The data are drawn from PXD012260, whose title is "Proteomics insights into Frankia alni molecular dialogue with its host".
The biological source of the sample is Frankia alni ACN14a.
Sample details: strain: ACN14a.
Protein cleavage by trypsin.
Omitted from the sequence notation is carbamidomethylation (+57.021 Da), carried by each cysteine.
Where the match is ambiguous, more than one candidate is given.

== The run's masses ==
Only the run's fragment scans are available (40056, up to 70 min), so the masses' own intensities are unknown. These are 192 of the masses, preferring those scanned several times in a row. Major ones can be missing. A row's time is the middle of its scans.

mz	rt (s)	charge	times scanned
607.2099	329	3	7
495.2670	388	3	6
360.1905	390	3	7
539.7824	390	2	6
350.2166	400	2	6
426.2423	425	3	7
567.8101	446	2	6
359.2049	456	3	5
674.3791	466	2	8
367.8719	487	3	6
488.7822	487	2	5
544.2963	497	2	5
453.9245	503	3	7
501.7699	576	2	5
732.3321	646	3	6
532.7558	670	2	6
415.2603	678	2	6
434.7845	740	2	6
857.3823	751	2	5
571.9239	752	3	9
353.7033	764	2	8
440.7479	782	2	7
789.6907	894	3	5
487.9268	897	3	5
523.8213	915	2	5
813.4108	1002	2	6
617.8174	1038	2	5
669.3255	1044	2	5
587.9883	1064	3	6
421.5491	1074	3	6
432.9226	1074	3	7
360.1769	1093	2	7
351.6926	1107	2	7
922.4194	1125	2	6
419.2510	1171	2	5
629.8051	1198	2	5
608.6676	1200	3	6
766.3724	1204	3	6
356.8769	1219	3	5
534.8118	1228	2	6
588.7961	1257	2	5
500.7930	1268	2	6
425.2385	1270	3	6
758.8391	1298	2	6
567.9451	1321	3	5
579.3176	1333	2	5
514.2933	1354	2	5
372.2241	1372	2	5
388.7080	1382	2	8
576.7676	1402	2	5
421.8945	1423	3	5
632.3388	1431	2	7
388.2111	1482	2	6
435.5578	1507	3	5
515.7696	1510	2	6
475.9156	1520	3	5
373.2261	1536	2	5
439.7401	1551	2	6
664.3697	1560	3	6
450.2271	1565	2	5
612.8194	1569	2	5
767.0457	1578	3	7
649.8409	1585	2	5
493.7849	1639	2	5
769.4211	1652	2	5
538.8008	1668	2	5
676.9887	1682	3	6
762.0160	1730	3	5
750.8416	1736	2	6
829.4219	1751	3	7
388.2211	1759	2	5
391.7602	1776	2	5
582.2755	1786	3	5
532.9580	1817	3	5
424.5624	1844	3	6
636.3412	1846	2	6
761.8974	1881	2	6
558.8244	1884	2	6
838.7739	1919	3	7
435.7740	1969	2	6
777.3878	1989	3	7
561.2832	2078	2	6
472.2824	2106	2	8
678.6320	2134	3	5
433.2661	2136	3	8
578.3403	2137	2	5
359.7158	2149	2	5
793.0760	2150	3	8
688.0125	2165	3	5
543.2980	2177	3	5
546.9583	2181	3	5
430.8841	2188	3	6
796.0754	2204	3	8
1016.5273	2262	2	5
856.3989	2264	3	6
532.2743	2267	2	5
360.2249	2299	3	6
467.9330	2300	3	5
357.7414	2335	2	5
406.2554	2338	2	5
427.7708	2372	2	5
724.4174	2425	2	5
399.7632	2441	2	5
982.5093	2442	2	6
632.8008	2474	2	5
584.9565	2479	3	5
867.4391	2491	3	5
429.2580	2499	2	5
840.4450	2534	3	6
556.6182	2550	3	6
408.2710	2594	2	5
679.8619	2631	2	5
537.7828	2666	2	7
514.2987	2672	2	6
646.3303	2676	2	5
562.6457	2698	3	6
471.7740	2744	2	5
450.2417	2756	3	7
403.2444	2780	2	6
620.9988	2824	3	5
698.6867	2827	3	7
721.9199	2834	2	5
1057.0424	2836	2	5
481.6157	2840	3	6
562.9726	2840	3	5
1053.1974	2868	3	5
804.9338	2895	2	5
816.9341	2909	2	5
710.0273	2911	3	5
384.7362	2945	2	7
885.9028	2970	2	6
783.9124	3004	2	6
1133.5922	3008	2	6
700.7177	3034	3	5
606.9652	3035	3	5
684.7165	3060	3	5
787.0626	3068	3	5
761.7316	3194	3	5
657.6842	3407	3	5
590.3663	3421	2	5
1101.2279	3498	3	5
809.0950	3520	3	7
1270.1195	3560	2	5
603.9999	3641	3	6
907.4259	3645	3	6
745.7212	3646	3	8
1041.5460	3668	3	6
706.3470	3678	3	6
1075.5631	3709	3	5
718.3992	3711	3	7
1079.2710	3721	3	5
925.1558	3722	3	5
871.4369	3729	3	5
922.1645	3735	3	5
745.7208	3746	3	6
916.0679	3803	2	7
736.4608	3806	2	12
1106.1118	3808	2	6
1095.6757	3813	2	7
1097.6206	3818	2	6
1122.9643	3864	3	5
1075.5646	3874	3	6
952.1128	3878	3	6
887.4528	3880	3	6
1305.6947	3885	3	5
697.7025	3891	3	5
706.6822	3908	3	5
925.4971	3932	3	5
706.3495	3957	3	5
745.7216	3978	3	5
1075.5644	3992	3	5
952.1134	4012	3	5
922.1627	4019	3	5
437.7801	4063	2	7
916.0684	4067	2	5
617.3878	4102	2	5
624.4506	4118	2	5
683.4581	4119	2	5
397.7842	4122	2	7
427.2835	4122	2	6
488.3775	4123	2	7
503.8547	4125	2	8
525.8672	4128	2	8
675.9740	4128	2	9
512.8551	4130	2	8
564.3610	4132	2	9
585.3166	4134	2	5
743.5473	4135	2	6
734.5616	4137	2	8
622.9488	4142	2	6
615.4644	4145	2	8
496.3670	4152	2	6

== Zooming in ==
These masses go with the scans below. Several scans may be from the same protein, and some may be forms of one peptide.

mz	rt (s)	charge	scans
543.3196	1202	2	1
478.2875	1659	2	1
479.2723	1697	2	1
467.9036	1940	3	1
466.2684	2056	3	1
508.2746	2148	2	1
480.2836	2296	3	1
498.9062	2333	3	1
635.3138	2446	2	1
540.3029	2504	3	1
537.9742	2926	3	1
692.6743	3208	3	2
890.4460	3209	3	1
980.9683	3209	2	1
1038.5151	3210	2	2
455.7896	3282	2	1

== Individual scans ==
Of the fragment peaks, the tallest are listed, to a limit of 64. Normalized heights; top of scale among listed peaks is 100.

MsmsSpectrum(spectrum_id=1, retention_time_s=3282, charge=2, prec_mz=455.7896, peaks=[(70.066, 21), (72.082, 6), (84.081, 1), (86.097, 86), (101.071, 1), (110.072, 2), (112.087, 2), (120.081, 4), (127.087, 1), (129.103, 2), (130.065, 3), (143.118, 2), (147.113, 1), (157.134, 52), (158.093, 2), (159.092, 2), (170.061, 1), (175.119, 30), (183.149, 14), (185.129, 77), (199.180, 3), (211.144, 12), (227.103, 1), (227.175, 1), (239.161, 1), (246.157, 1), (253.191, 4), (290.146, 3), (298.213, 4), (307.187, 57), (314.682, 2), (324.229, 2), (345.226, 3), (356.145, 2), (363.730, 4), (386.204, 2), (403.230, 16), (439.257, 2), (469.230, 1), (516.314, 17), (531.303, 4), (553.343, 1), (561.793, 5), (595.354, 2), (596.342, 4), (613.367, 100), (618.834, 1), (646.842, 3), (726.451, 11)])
Marked peaks:
70.066,immonium P
86.097,immonium L/I
112.087,immonium R-NH3
157.134,a2
158.093,y1-NH3
175.119,y1
183.149,internal LP-CO
185.129,b2
199.180,internal LL-CO
211.144,internal LP
227.175,internal LL
290.146,y2
298.213,b3
307.187,y5^2+
324.229,internal LLP
363.730,y6^2+
386.204,y3-NH3
403.230,y3
439.257,internal PLLD
516.314,y4
595.354,y5-H2O
596.342,y5-NH3
613.367,y5
726.451,y6
Match: ALLPLLDR
P(correct): 99%
Could also be: none in contention

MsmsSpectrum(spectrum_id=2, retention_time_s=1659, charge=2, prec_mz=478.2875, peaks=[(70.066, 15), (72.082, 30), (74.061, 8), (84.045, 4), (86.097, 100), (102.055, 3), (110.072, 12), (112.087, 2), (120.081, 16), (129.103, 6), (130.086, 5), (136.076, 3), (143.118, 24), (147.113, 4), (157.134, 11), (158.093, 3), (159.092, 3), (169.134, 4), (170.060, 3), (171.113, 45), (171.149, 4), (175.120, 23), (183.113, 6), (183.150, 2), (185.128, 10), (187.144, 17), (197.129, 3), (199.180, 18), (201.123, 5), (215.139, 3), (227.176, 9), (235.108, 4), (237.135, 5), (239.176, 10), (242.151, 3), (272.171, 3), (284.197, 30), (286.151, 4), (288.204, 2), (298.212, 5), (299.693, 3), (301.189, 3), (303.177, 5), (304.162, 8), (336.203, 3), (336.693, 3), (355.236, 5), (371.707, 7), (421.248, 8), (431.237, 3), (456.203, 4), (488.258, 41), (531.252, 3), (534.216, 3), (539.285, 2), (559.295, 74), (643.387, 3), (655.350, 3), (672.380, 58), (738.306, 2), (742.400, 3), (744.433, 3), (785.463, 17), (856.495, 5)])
Marked peaks:
72.082,immonium V
84.045,immonium Q-NH3
86.097,immonium L/I
112.087,immonium R-NH3
143.118,a2
157.134,internal AI-CO
158.093,y1-NH3
171.113,b2
175.120,y1
185.128,internal AI
199.180,internal IL-CO
227.176,internal IL
242.151,internal LAG
284.197,b3
286.151,y3-NH3
298.212,internal AIL
303.177,y3
336.693,y7^2+
355.236,internal ILAG
431.237,y4
488.258,y5
559.295,y6
655.350,y7-NH3
672.380,y7
785.463,y8
856.495,y9
Match: VAILAGQGAR
P(correct): 99%
Could also be: none in contention

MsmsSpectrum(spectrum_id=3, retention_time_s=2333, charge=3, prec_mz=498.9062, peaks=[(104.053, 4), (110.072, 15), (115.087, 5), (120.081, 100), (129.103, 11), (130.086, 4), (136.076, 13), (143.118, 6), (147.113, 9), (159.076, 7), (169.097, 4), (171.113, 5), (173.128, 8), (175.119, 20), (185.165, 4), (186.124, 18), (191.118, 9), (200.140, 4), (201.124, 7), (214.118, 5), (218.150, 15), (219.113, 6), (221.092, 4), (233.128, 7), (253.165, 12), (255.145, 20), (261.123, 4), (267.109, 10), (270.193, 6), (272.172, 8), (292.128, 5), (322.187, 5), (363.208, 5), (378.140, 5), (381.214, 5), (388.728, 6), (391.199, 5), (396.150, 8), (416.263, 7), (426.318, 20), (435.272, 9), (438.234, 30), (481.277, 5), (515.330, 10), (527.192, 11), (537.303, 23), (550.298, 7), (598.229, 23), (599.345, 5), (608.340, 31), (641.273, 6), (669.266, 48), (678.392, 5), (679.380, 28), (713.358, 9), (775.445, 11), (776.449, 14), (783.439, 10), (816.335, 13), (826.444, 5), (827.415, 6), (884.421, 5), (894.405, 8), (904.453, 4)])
Marked peaks:
104.053,immonium M
110.072,immonium H
120.081,immonium F
129.103,y1-H2O
130.086,y1-NH3
136.076,immonium Y
143.118,internal AV-CO
147.113,y1
171.113,internal AV
191.118,internal AF-CO
200.140,y2-H2O
201.124,y2-NH3
218.150,y2
219.113,internal AF
221.092,internal GY
267.109,b2
292.128,internal GYA
378.140,b3-H2O
381.214,y3
391.199,internal AVGY
396.150,b3
438.234,y4
527.192,b4
537.303,y5
598.229,b5
608.340,y6
641.273,a6
669.266,b6
679.380,y7
816.335,b7
826.444,y8
Match: HEEMAAFAAVGYAK
P(correct): 99%
Could also be: none in contention
Probable second peptide in the scan: VTEAMGQPYVLQR, charge 3, m/z 497.93; its peaks: y1 175.119, y3 416.263, y4 515.330, y5 678.392, y6 775.445

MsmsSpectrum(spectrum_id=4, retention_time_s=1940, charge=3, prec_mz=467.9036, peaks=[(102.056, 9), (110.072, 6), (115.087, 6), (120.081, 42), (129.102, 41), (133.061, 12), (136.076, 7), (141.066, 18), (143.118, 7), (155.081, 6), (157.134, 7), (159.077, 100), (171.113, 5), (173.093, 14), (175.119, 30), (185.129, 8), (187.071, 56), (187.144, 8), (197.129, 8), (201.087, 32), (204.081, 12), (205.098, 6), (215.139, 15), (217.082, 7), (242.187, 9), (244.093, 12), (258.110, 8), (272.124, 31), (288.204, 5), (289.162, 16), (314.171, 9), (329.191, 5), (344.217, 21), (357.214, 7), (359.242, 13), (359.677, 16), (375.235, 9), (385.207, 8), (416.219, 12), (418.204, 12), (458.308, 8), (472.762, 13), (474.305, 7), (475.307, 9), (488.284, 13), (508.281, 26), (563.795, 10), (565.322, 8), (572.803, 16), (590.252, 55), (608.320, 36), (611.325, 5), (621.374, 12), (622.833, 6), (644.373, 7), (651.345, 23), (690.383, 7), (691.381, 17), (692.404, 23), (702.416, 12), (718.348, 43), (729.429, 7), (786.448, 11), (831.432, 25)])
Marked peaks:
102.056,immonium E
157.134,internal AL-CO
159.077,a2
173.093,internal AE-CO
175.119,y1
185.129,internal AL
187.071,b2
201.087,internal AE
242.187,internal LK
244.093,internal EN
258.110,b3
272.124,internal AAE
289.162,y2
314.171,internal EAL
359.677,y6^2+
385.207,internal AEAL
416.219,y7^2+
418.204,y3
472.762,y8^2+
508.281,y9^2+
563.795,y10-H2O^2+
572.803,y10^2+
590.252,y5
608.320,y11^2+
718.348,y6
831.432,y7
Match: DAAEALLKGDENR
P(correct): 99%
Could also be: none in contention

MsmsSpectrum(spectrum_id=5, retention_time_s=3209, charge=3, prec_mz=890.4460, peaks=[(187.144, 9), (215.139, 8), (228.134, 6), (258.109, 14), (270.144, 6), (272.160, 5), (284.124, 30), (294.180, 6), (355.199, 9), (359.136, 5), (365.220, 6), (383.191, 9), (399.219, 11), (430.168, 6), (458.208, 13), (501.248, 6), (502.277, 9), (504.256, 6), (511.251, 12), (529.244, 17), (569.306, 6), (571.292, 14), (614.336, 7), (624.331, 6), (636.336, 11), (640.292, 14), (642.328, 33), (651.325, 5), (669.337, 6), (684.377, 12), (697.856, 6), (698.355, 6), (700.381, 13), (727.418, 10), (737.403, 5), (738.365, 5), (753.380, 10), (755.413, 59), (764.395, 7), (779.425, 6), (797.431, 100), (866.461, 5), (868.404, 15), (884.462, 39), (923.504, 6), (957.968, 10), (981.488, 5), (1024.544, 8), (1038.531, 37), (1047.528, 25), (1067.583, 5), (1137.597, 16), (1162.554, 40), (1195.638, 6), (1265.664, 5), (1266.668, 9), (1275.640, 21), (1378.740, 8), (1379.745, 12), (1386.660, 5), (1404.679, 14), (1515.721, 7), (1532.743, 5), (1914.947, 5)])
Marked peaks:
228.134,internal VQ
258.109,internal QE
270.144,b3
284.124,internal PAD
294.180,y2
359.136,internal PTC
365.220,y3
383.191,internal PADV
399.219,y7^2+
458.208,internal PTCV
501.248,a5
502.277,y4
504.256,internal PPTHA
511.251,internal PADVQ
529.244,b5
571.292,internal PTCVI
614.336,a6
640.292,internal PADVQE
642.328,b6
651.325,internal PPTHAF
684.377,internal PTCVIL
700.381,y6
727.418,a7
737.403,b7-H2O
755.413,b7
779.425,y7-H2O
797.431,y7
866.461,y8-H2O
884.462,y8
923.504,b9
957.968,y17^2+
1038.531,b10
1047.528,y9
1137.597,b11
1162.554,y10
1265.664,b12
1275.640,y11
1386.660,y12-H2O
1404.679,y12
1515.721,y13-NH3
1532.743,y13
Match: APTCVILPADVQELDYSPPTHAFK
P(correct): 98%
Could also be: none in contention
Probable second peptide in the scan: TLGEPSAVFLGAPGTYAK, charge 2, m/z 889.97; its peaks: b2 215.139, b3 272.160, y6 636.336, y8 764.395, y10 1024.544, y14 1378.740

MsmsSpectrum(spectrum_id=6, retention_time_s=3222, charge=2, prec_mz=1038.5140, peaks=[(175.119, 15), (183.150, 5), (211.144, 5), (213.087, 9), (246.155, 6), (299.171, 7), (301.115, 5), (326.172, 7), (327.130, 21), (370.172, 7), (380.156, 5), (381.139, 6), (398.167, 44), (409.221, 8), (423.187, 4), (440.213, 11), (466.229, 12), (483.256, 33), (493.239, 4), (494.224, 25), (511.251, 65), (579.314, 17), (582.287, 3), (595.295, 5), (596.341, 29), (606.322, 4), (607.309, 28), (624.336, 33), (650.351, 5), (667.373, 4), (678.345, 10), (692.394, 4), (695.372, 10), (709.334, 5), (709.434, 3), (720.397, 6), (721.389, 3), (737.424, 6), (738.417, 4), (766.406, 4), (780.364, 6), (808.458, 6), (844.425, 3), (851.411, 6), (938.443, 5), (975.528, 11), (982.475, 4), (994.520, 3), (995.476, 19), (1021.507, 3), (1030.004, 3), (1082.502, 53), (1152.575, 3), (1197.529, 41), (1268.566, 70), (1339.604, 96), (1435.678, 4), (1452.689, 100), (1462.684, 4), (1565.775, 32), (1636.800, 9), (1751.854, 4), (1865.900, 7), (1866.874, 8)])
Marked peaks:
175.119,y1
183.150,a2
211.144,b2
213.087,internal PD
246.155,y2
299.171,internal NAI
301.115,internal DNA
326.172,b3
327.130,internal PDN
398.167,internal PDNA
409.221,y3
423.187,b4-NH3
440.213,b4
483.256,a5
493.239,b5-H2O
494.224,b5-NH3
511.251,b5
595.295,y4
596.341,a6
606.322,b6-H2O
607.309,b6-NH3
624.336,b6
709.334,y5
720.397,b7-NH3
737.424,b7
808.458,b8
851.411,y7
938.443,y8
994.520,b10
995.476,y9
1030.004,prec-NH3^2+
1082.502,y10
1197.529,y11
1268.566,y12
1339.604,y13
1435.678,y14-NH3
1452.689,y14
1565.775,y15
1636.800,y16
1865.900,y18
Match: LPDNAILAADSGSAANWYAR
P(correct): 99%
Could also be: none in contention

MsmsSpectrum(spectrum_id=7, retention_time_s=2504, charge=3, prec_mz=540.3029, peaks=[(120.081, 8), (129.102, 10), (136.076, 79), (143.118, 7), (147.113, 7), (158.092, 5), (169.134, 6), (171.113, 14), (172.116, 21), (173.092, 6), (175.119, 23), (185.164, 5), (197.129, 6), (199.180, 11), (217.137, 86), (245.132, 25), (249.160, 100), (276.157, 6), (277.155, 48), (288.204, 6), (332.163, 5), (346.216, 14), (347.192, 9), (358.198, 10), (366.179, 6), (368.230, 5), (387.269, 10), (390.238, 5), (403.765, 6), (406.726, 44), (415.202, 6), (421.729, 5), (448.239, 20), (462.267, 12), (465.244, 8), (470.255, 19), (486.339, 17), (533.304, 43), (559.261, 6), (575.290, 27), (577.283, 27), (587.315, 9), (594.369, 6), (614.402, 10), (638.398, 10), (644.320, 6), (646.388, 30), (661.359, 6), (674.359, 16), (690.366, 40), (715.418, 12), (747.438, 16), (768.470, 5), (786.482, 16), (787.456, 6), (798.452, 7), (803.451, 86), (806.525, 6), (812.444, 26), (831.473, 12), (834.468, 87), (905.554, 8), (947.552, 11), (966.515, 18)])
Marked peaks:
158.092,y1-NH3
175.119,y1
366.179,b3
465.244,b4
575.290,y5
661.359,b6
674.359,y6
831.473,b8
Match: LDHVPVVAIVGQTNR via the M+1 peak
P(correct): 80%
Could also be: none in contention

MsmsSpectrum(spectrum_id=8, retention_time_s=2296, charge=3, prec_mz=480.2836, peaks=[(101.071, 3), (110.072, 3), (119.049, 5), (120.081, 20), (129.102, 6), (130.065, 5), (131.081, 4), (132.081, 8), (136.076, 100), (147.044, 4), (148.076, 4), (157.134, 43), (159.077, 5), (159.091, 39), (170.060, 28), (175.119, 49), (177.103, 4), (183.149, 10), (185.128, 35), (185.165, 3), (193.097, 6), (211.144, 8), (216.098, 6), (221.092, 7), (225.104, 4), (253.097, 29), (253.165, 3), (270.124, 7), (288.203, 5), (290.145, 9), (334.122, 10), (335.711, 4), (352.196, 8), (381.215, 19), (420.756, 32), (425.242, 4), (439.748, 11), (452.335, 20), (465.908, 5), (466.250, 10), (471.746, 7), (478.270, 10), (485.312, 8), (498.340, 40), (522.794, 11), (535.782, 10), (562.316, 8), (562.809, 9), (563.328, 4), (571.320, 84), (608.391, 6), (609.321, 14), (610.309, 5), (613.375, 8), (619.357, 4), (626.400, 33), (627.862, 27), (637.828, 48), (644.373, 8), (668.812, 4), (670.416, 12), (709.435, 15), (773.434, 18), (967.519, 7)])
Compared with scan 1, this peptide measures about 528.26 Da heavier. The peaks in common include that scan's b2, y1 and y2. Shifted by that mass, divided by the ion's charge: that scan's y5^2+ to 571.320 (y9^2+ here), y6^2+ to 627.862 (y10^2+ here).
Marked peaks:
157.134,a2
175.119,y1
185.128,b2
290.145,y2
352.196,y5^2+
381.215,y9^3+
466.250,y7^2+
522.794,y8^2+
562.316,y9-H2O^2+
562.809,y9-NH3^2+
571.320,y9^2+
627.862,y10^2+
Match: ALLPLLDRKEDR
P(correct): 99%
Could also be: none in contention

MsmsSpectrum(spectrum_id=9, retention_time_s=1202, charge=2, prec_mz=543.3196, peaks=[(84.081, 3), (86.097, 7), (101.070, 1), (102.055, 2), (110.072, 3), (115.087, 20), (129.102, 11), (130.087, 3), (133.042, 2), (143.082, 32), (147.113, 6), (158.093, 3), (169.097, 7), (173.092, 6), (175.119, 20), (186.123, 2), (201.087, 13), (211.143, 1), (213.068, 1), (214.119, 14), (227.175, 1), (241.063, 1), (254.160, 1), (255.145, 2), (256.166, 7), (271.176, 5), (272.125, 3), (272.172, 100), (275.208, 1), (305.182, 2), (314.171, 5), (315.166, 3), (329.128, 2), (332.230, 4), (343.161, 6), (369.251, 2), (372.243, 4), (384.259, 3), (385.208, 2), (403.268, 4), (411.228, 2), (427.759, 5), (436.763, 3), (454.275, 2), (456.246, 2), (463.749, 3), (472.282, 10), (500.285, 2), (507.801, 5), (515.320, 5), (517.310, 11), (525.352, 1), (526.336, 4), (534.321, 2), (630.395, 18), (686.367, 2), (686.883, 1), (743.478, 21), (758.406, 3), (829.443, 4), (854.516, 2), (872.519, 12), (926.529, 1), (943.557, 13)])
Marked peaks:
84.081,immonium K-NH3
86.097,immonium L/I
102.055,immonium E
115.087,a2
129.102,y1-H2O
130.087,y1-NH3
143.082,b2
147.113,y1
173.092,internal AE-CO
186.123,a3
201.087,internal AE
214.119,b3
227.175,internal LL
272.125,internal AAE
275.208,y2
314.171,internal AEL
315.166,a4
332.230,y3
343.161,b4
372.243,y7^2+
385.208,internal AAEL
403.268,y4
427.759,y8-H2O^2+
436.763,y8^2+
456.246,b5
472.282,y9^2+
500.285,y5-NH3
507.801,y10^2+
517.310,y5
630.395,y6
743.478,y7
854.516,y8-H2O
872.519,y8
926.529,y9-NH3
943.557,y9
Match: AAAELLNAGKK
P(correct): 99%
Could also be: none in contention

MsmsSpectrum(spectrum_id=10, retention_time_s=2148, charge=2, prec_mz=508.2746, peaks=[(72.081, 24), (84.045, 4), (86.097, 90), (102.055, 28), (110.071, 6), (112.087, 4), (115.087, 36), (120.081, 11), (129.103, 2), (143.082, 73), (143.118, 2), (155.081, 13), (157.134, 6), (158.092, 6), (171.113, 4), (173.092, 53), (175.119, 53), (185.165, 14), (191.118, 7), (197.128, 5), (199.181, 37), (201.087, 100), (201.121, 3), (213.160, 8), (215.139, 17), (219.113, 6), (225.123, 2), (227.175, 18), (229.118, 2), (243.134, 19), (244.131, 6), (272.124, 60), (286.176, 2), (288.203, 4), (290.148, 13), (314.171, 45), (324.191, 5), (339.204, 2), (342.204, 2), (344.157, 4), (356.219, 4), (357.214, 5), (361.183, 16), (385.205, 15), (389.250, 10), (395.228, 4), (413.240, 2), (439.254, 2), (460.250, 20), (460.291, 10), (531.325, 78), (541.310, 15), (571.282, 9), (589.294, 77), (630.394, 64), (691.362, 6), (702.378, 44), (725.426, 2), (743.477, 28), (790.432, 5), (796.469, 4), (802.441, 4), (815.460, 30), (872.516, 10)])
Marked peaks:
72.081,immonium V
84.045,immonium E-H2O
86.097,immonium L/I
102.055,immonium E
112.087,immonium R-NH3
143.118,internal VA-CO
158.092,y1-NH3
171.113,internal VA
173.092,a2
175.119,y1
199.181,internal LI-CO
201.087,b2
215.139,internal EL-CO
225.123,internal EL-H2O
227.175,internal LI
229.118,internal EV
243.134,internal EL
286.176,a3
290.148,y2
314.171,b3
324.191,internal IEV-H2O
342.204,internal IEV
344.157,y3-NH3
356.219,internal ELI
361.183,y3
413.240,internal IEVA
460.250,y4
571.282,y5-H2O
589.294,y5
702.378,y6
815.460,y7
Match: AELIEVADR
P(correct): 99%
Could also be: none in contention
Probable second peptide in the scan: AAELVAATIR, charge 2, m/z 507.80; its peaks: b2 143.082, b3 272.124, y2 288.203, b4 385.205, y3 389.250, y5 531.325, y6 630.394, y7 743.477, y8 872.516

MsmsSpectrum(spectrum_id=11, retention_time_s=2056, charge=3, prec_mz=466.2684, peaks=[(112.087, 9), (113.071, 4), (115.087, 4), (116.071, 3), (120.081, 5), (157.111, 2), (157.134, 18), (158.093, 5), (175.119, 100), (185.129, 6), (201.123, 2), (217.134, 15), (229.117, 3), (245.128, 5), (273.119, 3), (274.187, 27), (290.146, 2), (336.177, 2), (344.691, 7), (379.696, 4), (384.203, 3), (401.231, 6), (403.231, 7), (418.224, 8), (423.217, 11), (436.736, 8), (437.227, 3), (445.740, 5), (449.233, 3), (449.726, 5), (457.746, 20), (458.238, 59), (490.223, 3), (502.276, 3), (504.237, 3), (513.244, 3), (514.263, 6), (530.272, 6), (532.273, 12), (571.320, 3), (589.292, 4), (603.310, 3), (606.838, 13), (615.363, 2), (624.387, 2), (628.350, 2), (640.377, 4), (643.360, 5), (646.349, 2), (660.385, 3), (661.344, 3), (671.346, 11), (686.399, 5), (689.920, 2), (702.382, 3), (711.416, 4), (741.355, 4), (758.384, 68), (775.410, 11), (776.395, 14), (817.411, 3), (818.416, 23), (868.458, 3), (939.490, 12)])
Marked peaks:
112.087,immonium R-NH3
157.134,a2
158.093,y1-NH3
175.119,y1
185.129,b2
274.187,y2
571.320,y10^2+
606.838,y11^2+
Match: ALAADRPTVLDVR
P(correct): 90%
Could also be: none in contention

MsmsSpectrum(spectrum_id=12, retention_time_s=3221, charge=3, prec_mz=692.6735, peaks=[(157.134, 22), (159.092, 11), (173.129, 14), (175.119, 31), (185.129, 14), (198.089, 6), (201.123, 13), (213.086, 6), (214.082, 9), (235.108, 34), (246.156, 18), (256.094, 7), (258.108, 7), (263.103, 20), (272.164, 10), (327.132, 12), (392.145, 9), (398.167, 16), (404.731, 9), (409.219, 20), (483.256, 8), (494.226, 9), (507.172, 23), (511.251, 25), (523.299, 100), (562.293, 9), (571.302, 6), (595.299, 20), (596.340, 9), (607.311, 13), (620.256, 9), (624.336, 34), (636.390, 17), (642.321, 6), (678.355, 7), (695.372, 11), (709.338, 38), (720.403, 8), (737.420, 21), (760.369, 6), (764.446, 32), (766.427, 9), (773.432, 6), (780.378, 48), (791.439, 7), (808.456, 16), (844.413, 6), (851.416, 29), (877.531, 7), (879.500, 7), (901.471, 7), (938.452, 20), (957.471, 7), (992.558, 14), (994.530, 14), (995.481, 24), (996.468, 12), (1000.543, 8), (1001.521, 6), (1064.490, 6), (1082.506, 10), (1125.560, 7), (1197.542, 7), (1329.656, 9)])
The same neutral mass as scan 6, in a different charge state and at about the same time. Recurring here: scan 6's y3, y4, y5, y7, y8, y9, y10 and y11.
Marked peaks:
157.134,internal AI-CO
159.092,immonium W
175.119,y1
185.129,internal AI
213.086,internal PD
235.108,internal YA
246.156,y2
258.108,internal AAD
327.132,internal PDN
398.167,internal PDNA
409.219,y3
483.256,a5
494.226,b5-NH3
511.251,b5
595.299,y4
596.340,a6
607.311,b6-NH3
624.336,b6
709.338,y5
720.403,b7-NH3
737.420,b7
780.378,y6
791.439,b8-NH3
808.456,b8
851.416,y7
879.500,b9
938.452,y8
994.530,b10
995.481,y9
1064.490,y10-H2O
1082.506,y10
1197.542,y11
Match: LPDNAILAADSGSAANWYAR
P(correct): 99%
Could also be: none in contention

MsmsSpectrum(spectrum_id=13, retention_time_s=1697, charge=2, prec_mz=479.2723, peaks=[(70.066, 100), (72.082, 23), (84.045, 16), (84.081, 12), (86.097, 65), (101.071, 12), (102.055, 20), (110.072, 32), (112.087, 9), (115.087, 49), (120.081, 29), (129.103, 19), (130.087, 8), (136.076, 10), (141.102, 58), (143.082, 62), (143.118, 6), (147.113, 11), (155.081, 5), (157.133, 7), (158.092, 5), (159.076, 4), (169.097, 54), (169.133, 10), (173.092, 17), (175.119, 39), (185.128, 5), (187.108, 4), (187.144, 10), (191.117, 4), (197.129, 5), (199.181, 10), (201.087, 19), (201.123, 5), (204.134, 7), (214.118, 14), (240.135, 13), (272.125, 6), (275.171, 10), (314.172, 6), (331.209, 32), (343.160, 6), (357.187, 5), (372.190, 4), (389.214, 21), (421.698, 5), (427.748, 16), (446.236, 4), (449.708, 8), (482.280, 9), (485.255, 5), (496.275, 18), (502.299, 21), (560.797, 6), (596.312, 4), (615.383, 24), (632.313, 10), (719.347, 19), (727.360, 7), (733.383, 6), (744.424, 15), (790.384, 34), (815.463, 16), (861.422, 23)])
Against scan 9, the neutral mass is about 128.09 Da lighter. The peaks in common include scan 9's b2, b3, b4 and y1. Moved by the same mass: scan 9's y3 to 204.134 (y2 here), y4 to 275.171 (y3 here), y5 to 389.214 (y4 here), y6 to 502.299 (y5 here), y7 to 615.383 (y6 here).
Marked peaks:
84.045,immonium E-H2O
84.081,immonium K-NH3
86.097,immonium L/I
102.055,immonium E
115.087,a2
129.103,y1-H2O
130.087,y1-NH3
143.082,b2
147.113,y1
187.108,y2-NH3
204.134,y2
214.118,b3
272.125,internal AAE
275.171,y3
314.172,internal AEL
343.160,b4
372.190,y4-NH3
389.214,y4
502.299,y5
615.383,y6
744.424,y7
815.463,y8
Match: AAAELLNAGK
P(correct): 99%
Could also be: none in contention

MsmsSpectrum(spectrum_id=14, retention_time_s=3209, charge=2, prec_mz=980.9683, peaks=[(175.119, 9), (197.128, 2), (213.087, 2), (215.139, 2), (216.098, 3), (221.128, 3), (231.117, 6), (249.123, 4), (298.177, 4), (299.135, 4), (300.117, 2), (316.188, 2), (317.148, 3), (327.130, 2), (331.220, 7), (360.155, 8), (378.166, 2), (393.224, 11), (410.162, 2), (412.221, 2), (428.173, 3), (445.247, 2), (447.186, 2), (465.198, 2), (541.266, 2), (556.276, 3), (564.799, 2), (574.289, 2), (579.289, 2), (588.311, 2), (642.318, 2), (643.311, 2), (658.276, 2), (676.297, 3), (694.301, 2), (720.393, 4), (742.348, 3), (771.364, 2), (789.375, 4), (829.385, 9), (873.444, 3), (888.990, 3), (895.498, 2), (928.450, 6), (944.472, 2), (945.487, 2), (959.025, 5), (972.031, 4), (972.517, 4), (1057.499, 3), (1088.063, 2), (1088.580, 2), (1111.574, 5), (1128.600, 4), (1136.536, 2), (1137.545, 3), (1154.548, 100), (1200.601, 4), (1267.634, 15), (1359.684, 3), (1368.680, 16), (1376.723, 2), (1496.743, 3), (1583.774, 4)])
Marked peaks:
175.119,y1
197.128,internal TL-H2O
215.139,internal TL
216.098,internal SQ
221.128,a2
249.123,b2
299.135,internal SQT-H2O
317.148,internal SQT
360.155,b3-H2O
378.166,b3
393.224,y3
447.186,b4-H2O
465.198,b4
579.289,y5
676.297,b6-H2O
694.301,b6
742.348,y6
789.375,b7-H2O
829.385,y7
928.450,y8
1057.499,y9
1136.536,y10-H2O
1137.545,y10-H2O M+1
1154.548,y10
1267.634,y11
1368.680,y12
1496.743,y13
1583.774,y14
Match: FTESQTLPEVSYADFAR
P(correct): 99%
Could also be: none in contention

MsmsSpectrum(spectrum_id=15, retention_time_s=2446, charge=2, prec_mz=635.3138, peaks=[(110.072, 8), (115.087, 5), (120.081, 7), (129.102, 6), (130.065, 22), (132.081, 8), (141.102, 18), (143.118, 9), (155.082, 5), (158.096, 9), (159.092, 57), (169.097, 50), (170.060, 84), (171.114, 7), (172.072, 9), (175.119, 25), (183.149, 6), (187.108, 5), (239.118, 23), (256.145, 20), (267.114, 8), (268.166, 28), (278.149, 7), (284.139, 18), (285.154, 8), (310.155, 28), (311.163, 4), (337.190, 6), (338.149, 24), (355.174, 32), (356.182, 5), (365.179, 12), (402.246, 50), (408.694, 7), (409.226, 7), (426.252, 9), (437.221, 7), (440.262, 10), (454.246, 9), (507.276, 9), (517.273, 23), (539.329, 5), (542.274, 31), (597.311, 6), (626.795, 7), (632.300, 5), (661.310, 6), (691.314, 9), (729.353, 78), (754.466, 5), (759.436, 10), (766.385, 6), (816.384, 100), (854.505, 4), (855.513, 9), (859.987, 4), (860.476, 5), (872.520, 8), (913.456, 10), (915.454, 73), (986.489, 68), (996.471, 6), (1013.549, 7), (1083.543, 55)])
Marked peaks:
141.102,internal PA-CO
143.118,internal AV-CO
159.092,immonium W
169.097,internal PA
171.114,internal AV
175.119,y1
187.108,internal VS
256.145,a2
268.166,internal PAV
284.139,b2
355.174,b3
365.179,y7^2+
402.246,y4
408.694,y8^2+
426.252,a4
454.246,b4
517.273,y5
542.274,y11^2+
626.795,prec-NH3^2+
632.300,y6
729.353,y7
816.384,y8
915.454,y9
986.489,y10
1083.543,y11
Match: WPAVSPDDAGVR
P(correct): 99%
Could also be: none in contention

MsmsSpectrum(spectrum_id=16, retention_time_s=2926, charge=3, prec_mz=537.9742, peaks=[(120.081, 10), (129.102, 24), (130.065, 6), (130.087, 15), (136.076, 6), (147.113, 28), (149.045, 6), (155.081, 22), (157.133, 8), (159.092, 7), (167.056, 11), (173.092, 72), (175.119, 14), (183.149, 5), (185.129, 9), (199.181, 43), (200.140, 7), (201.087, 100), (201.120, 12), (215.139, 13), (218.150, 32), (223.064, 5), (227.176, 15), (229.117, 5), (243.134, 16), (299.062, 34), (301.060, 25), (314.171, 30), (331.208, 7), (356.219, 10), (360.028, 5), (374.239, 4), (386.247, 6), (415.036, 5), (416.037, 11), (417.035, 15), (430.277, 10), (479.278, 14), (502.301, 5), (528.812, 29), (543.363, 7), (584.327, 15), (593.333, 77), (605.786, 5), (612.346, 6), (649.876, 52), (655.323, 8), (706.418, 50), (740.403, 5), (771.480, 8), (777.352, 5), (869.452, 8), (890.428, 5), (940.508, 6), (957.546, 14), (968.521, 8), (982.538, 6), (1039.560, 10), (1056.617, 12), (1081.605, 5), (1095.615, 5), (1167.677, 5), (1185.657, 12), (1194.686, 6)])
Compared with scan 10, the neutral mass is about 596.37 Da heavier. Shared peaks include scan 10's b2 and b3. Shifted by that mass: that scan's y1 to 771.480 (y8 here), y3 to 957.546 (y10 here), y4 to 1056.617 (y11 here), y5 to 1185.657 (y12 here).
Marked peaks:
129.102,y1-H2O
130.087,y1-NH3
147.113,y1
173.092,a2
199.181,internal LI-CO
200.140,y2-H2O
201.087,b2
215.139,internal EL-CO
218.150,y2
227.176,internal LI
229.117,internal EV
243.134,internal EL
314.171,b3
356.219,internal ELI
374.239,y4
386.247,y8^2+
479.278,y10^2+
502.301,y6
528.812,y11^2+
584.327,b11^2+
593.333,y12^2+
649.876,y13^2+
706.418,y14^2+
771.480,y8
957.546,y10
1056.617,y11
1185.657,y12
Match: AELIEVADRLGAGVAK
P(correct): 99%
Could also be: none in contention

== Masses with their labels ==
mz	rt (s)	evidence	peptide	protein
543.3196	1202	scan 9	AAAELLNAGKK	Pyruvate dehydrogenase (Q0RPS6)
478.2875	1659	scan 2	VAILAGQGAR	Pyruvate dehydrogenase (Q0RPS6)
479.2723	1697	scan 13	AAAELLNAGK	Pyruvate dehydrogenase (Q0RPS6)
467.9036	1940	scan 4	DAAEALLKGDENR	Pyruvate dehydrogenase (Q0RPS6)
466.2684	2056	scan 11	ALAADRPTVLDVR	Pyruvate dehydrogenase (Q0RPS6)
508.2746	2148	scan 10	AELIEVADR	Pyruvate dehydrogenase (Q0RPS6)
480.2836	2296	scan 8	ALLPLLDRKEDR	Pyruvate dehydrogenase (Q0RPS6)
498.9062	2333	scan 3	HEEMAAFAAVGYAK	Pyruvate dehydrogenase (Q0RPS6)
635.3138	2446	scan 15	WPAVSPDDAGVR	Pyruvate dehydrogenase (Q0RPS6)
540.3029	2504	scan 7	LDHVPVVAIVGQTNR via the M+1 peak (uncertain)	Pyruvate dehydrogenase (Q0RPS6), if the peptide is right
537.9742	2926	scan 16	AELIEVADRLGAGVAK	Pyruvate dehydrogenase (Q0RPS6)
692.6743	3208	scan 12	LPDNAILAADSGSAANWYAR	Pyruvate dehydrogenase (Q0RPS6)
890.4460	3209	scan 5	APTCVILPADVQELDYSPPTHAFK	Pyruvate dehydrogenase (Q0RPS6)
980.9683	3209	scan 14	FTESQTLPEVSYADFAR	Pyruvate dehydrogenase (Q0RPS6)
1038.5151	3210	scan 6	LPDNAILAADSGSAANWYAR	Pyruvate dehydrogenase (Q0RPS6)
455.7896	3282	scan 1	ALLPLLDR	Pyruvate dehydrogenase (Q0RPS6)

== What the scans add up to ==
- Scans 1, 2, 3, 4, 5, 6, 8, 9, 10, 11, 12, 13, 14, 15 and 16: 14 peptides of Pyruvate dehydrogenase (FRAAL1802, Q0RPS6). These scans cover residues 50-63, 155-178, 188-220, 224-239, 327-338, 379-398, 494-510, 532-544 and 563-575 of its 595 residues. Scan 7 may belong here too.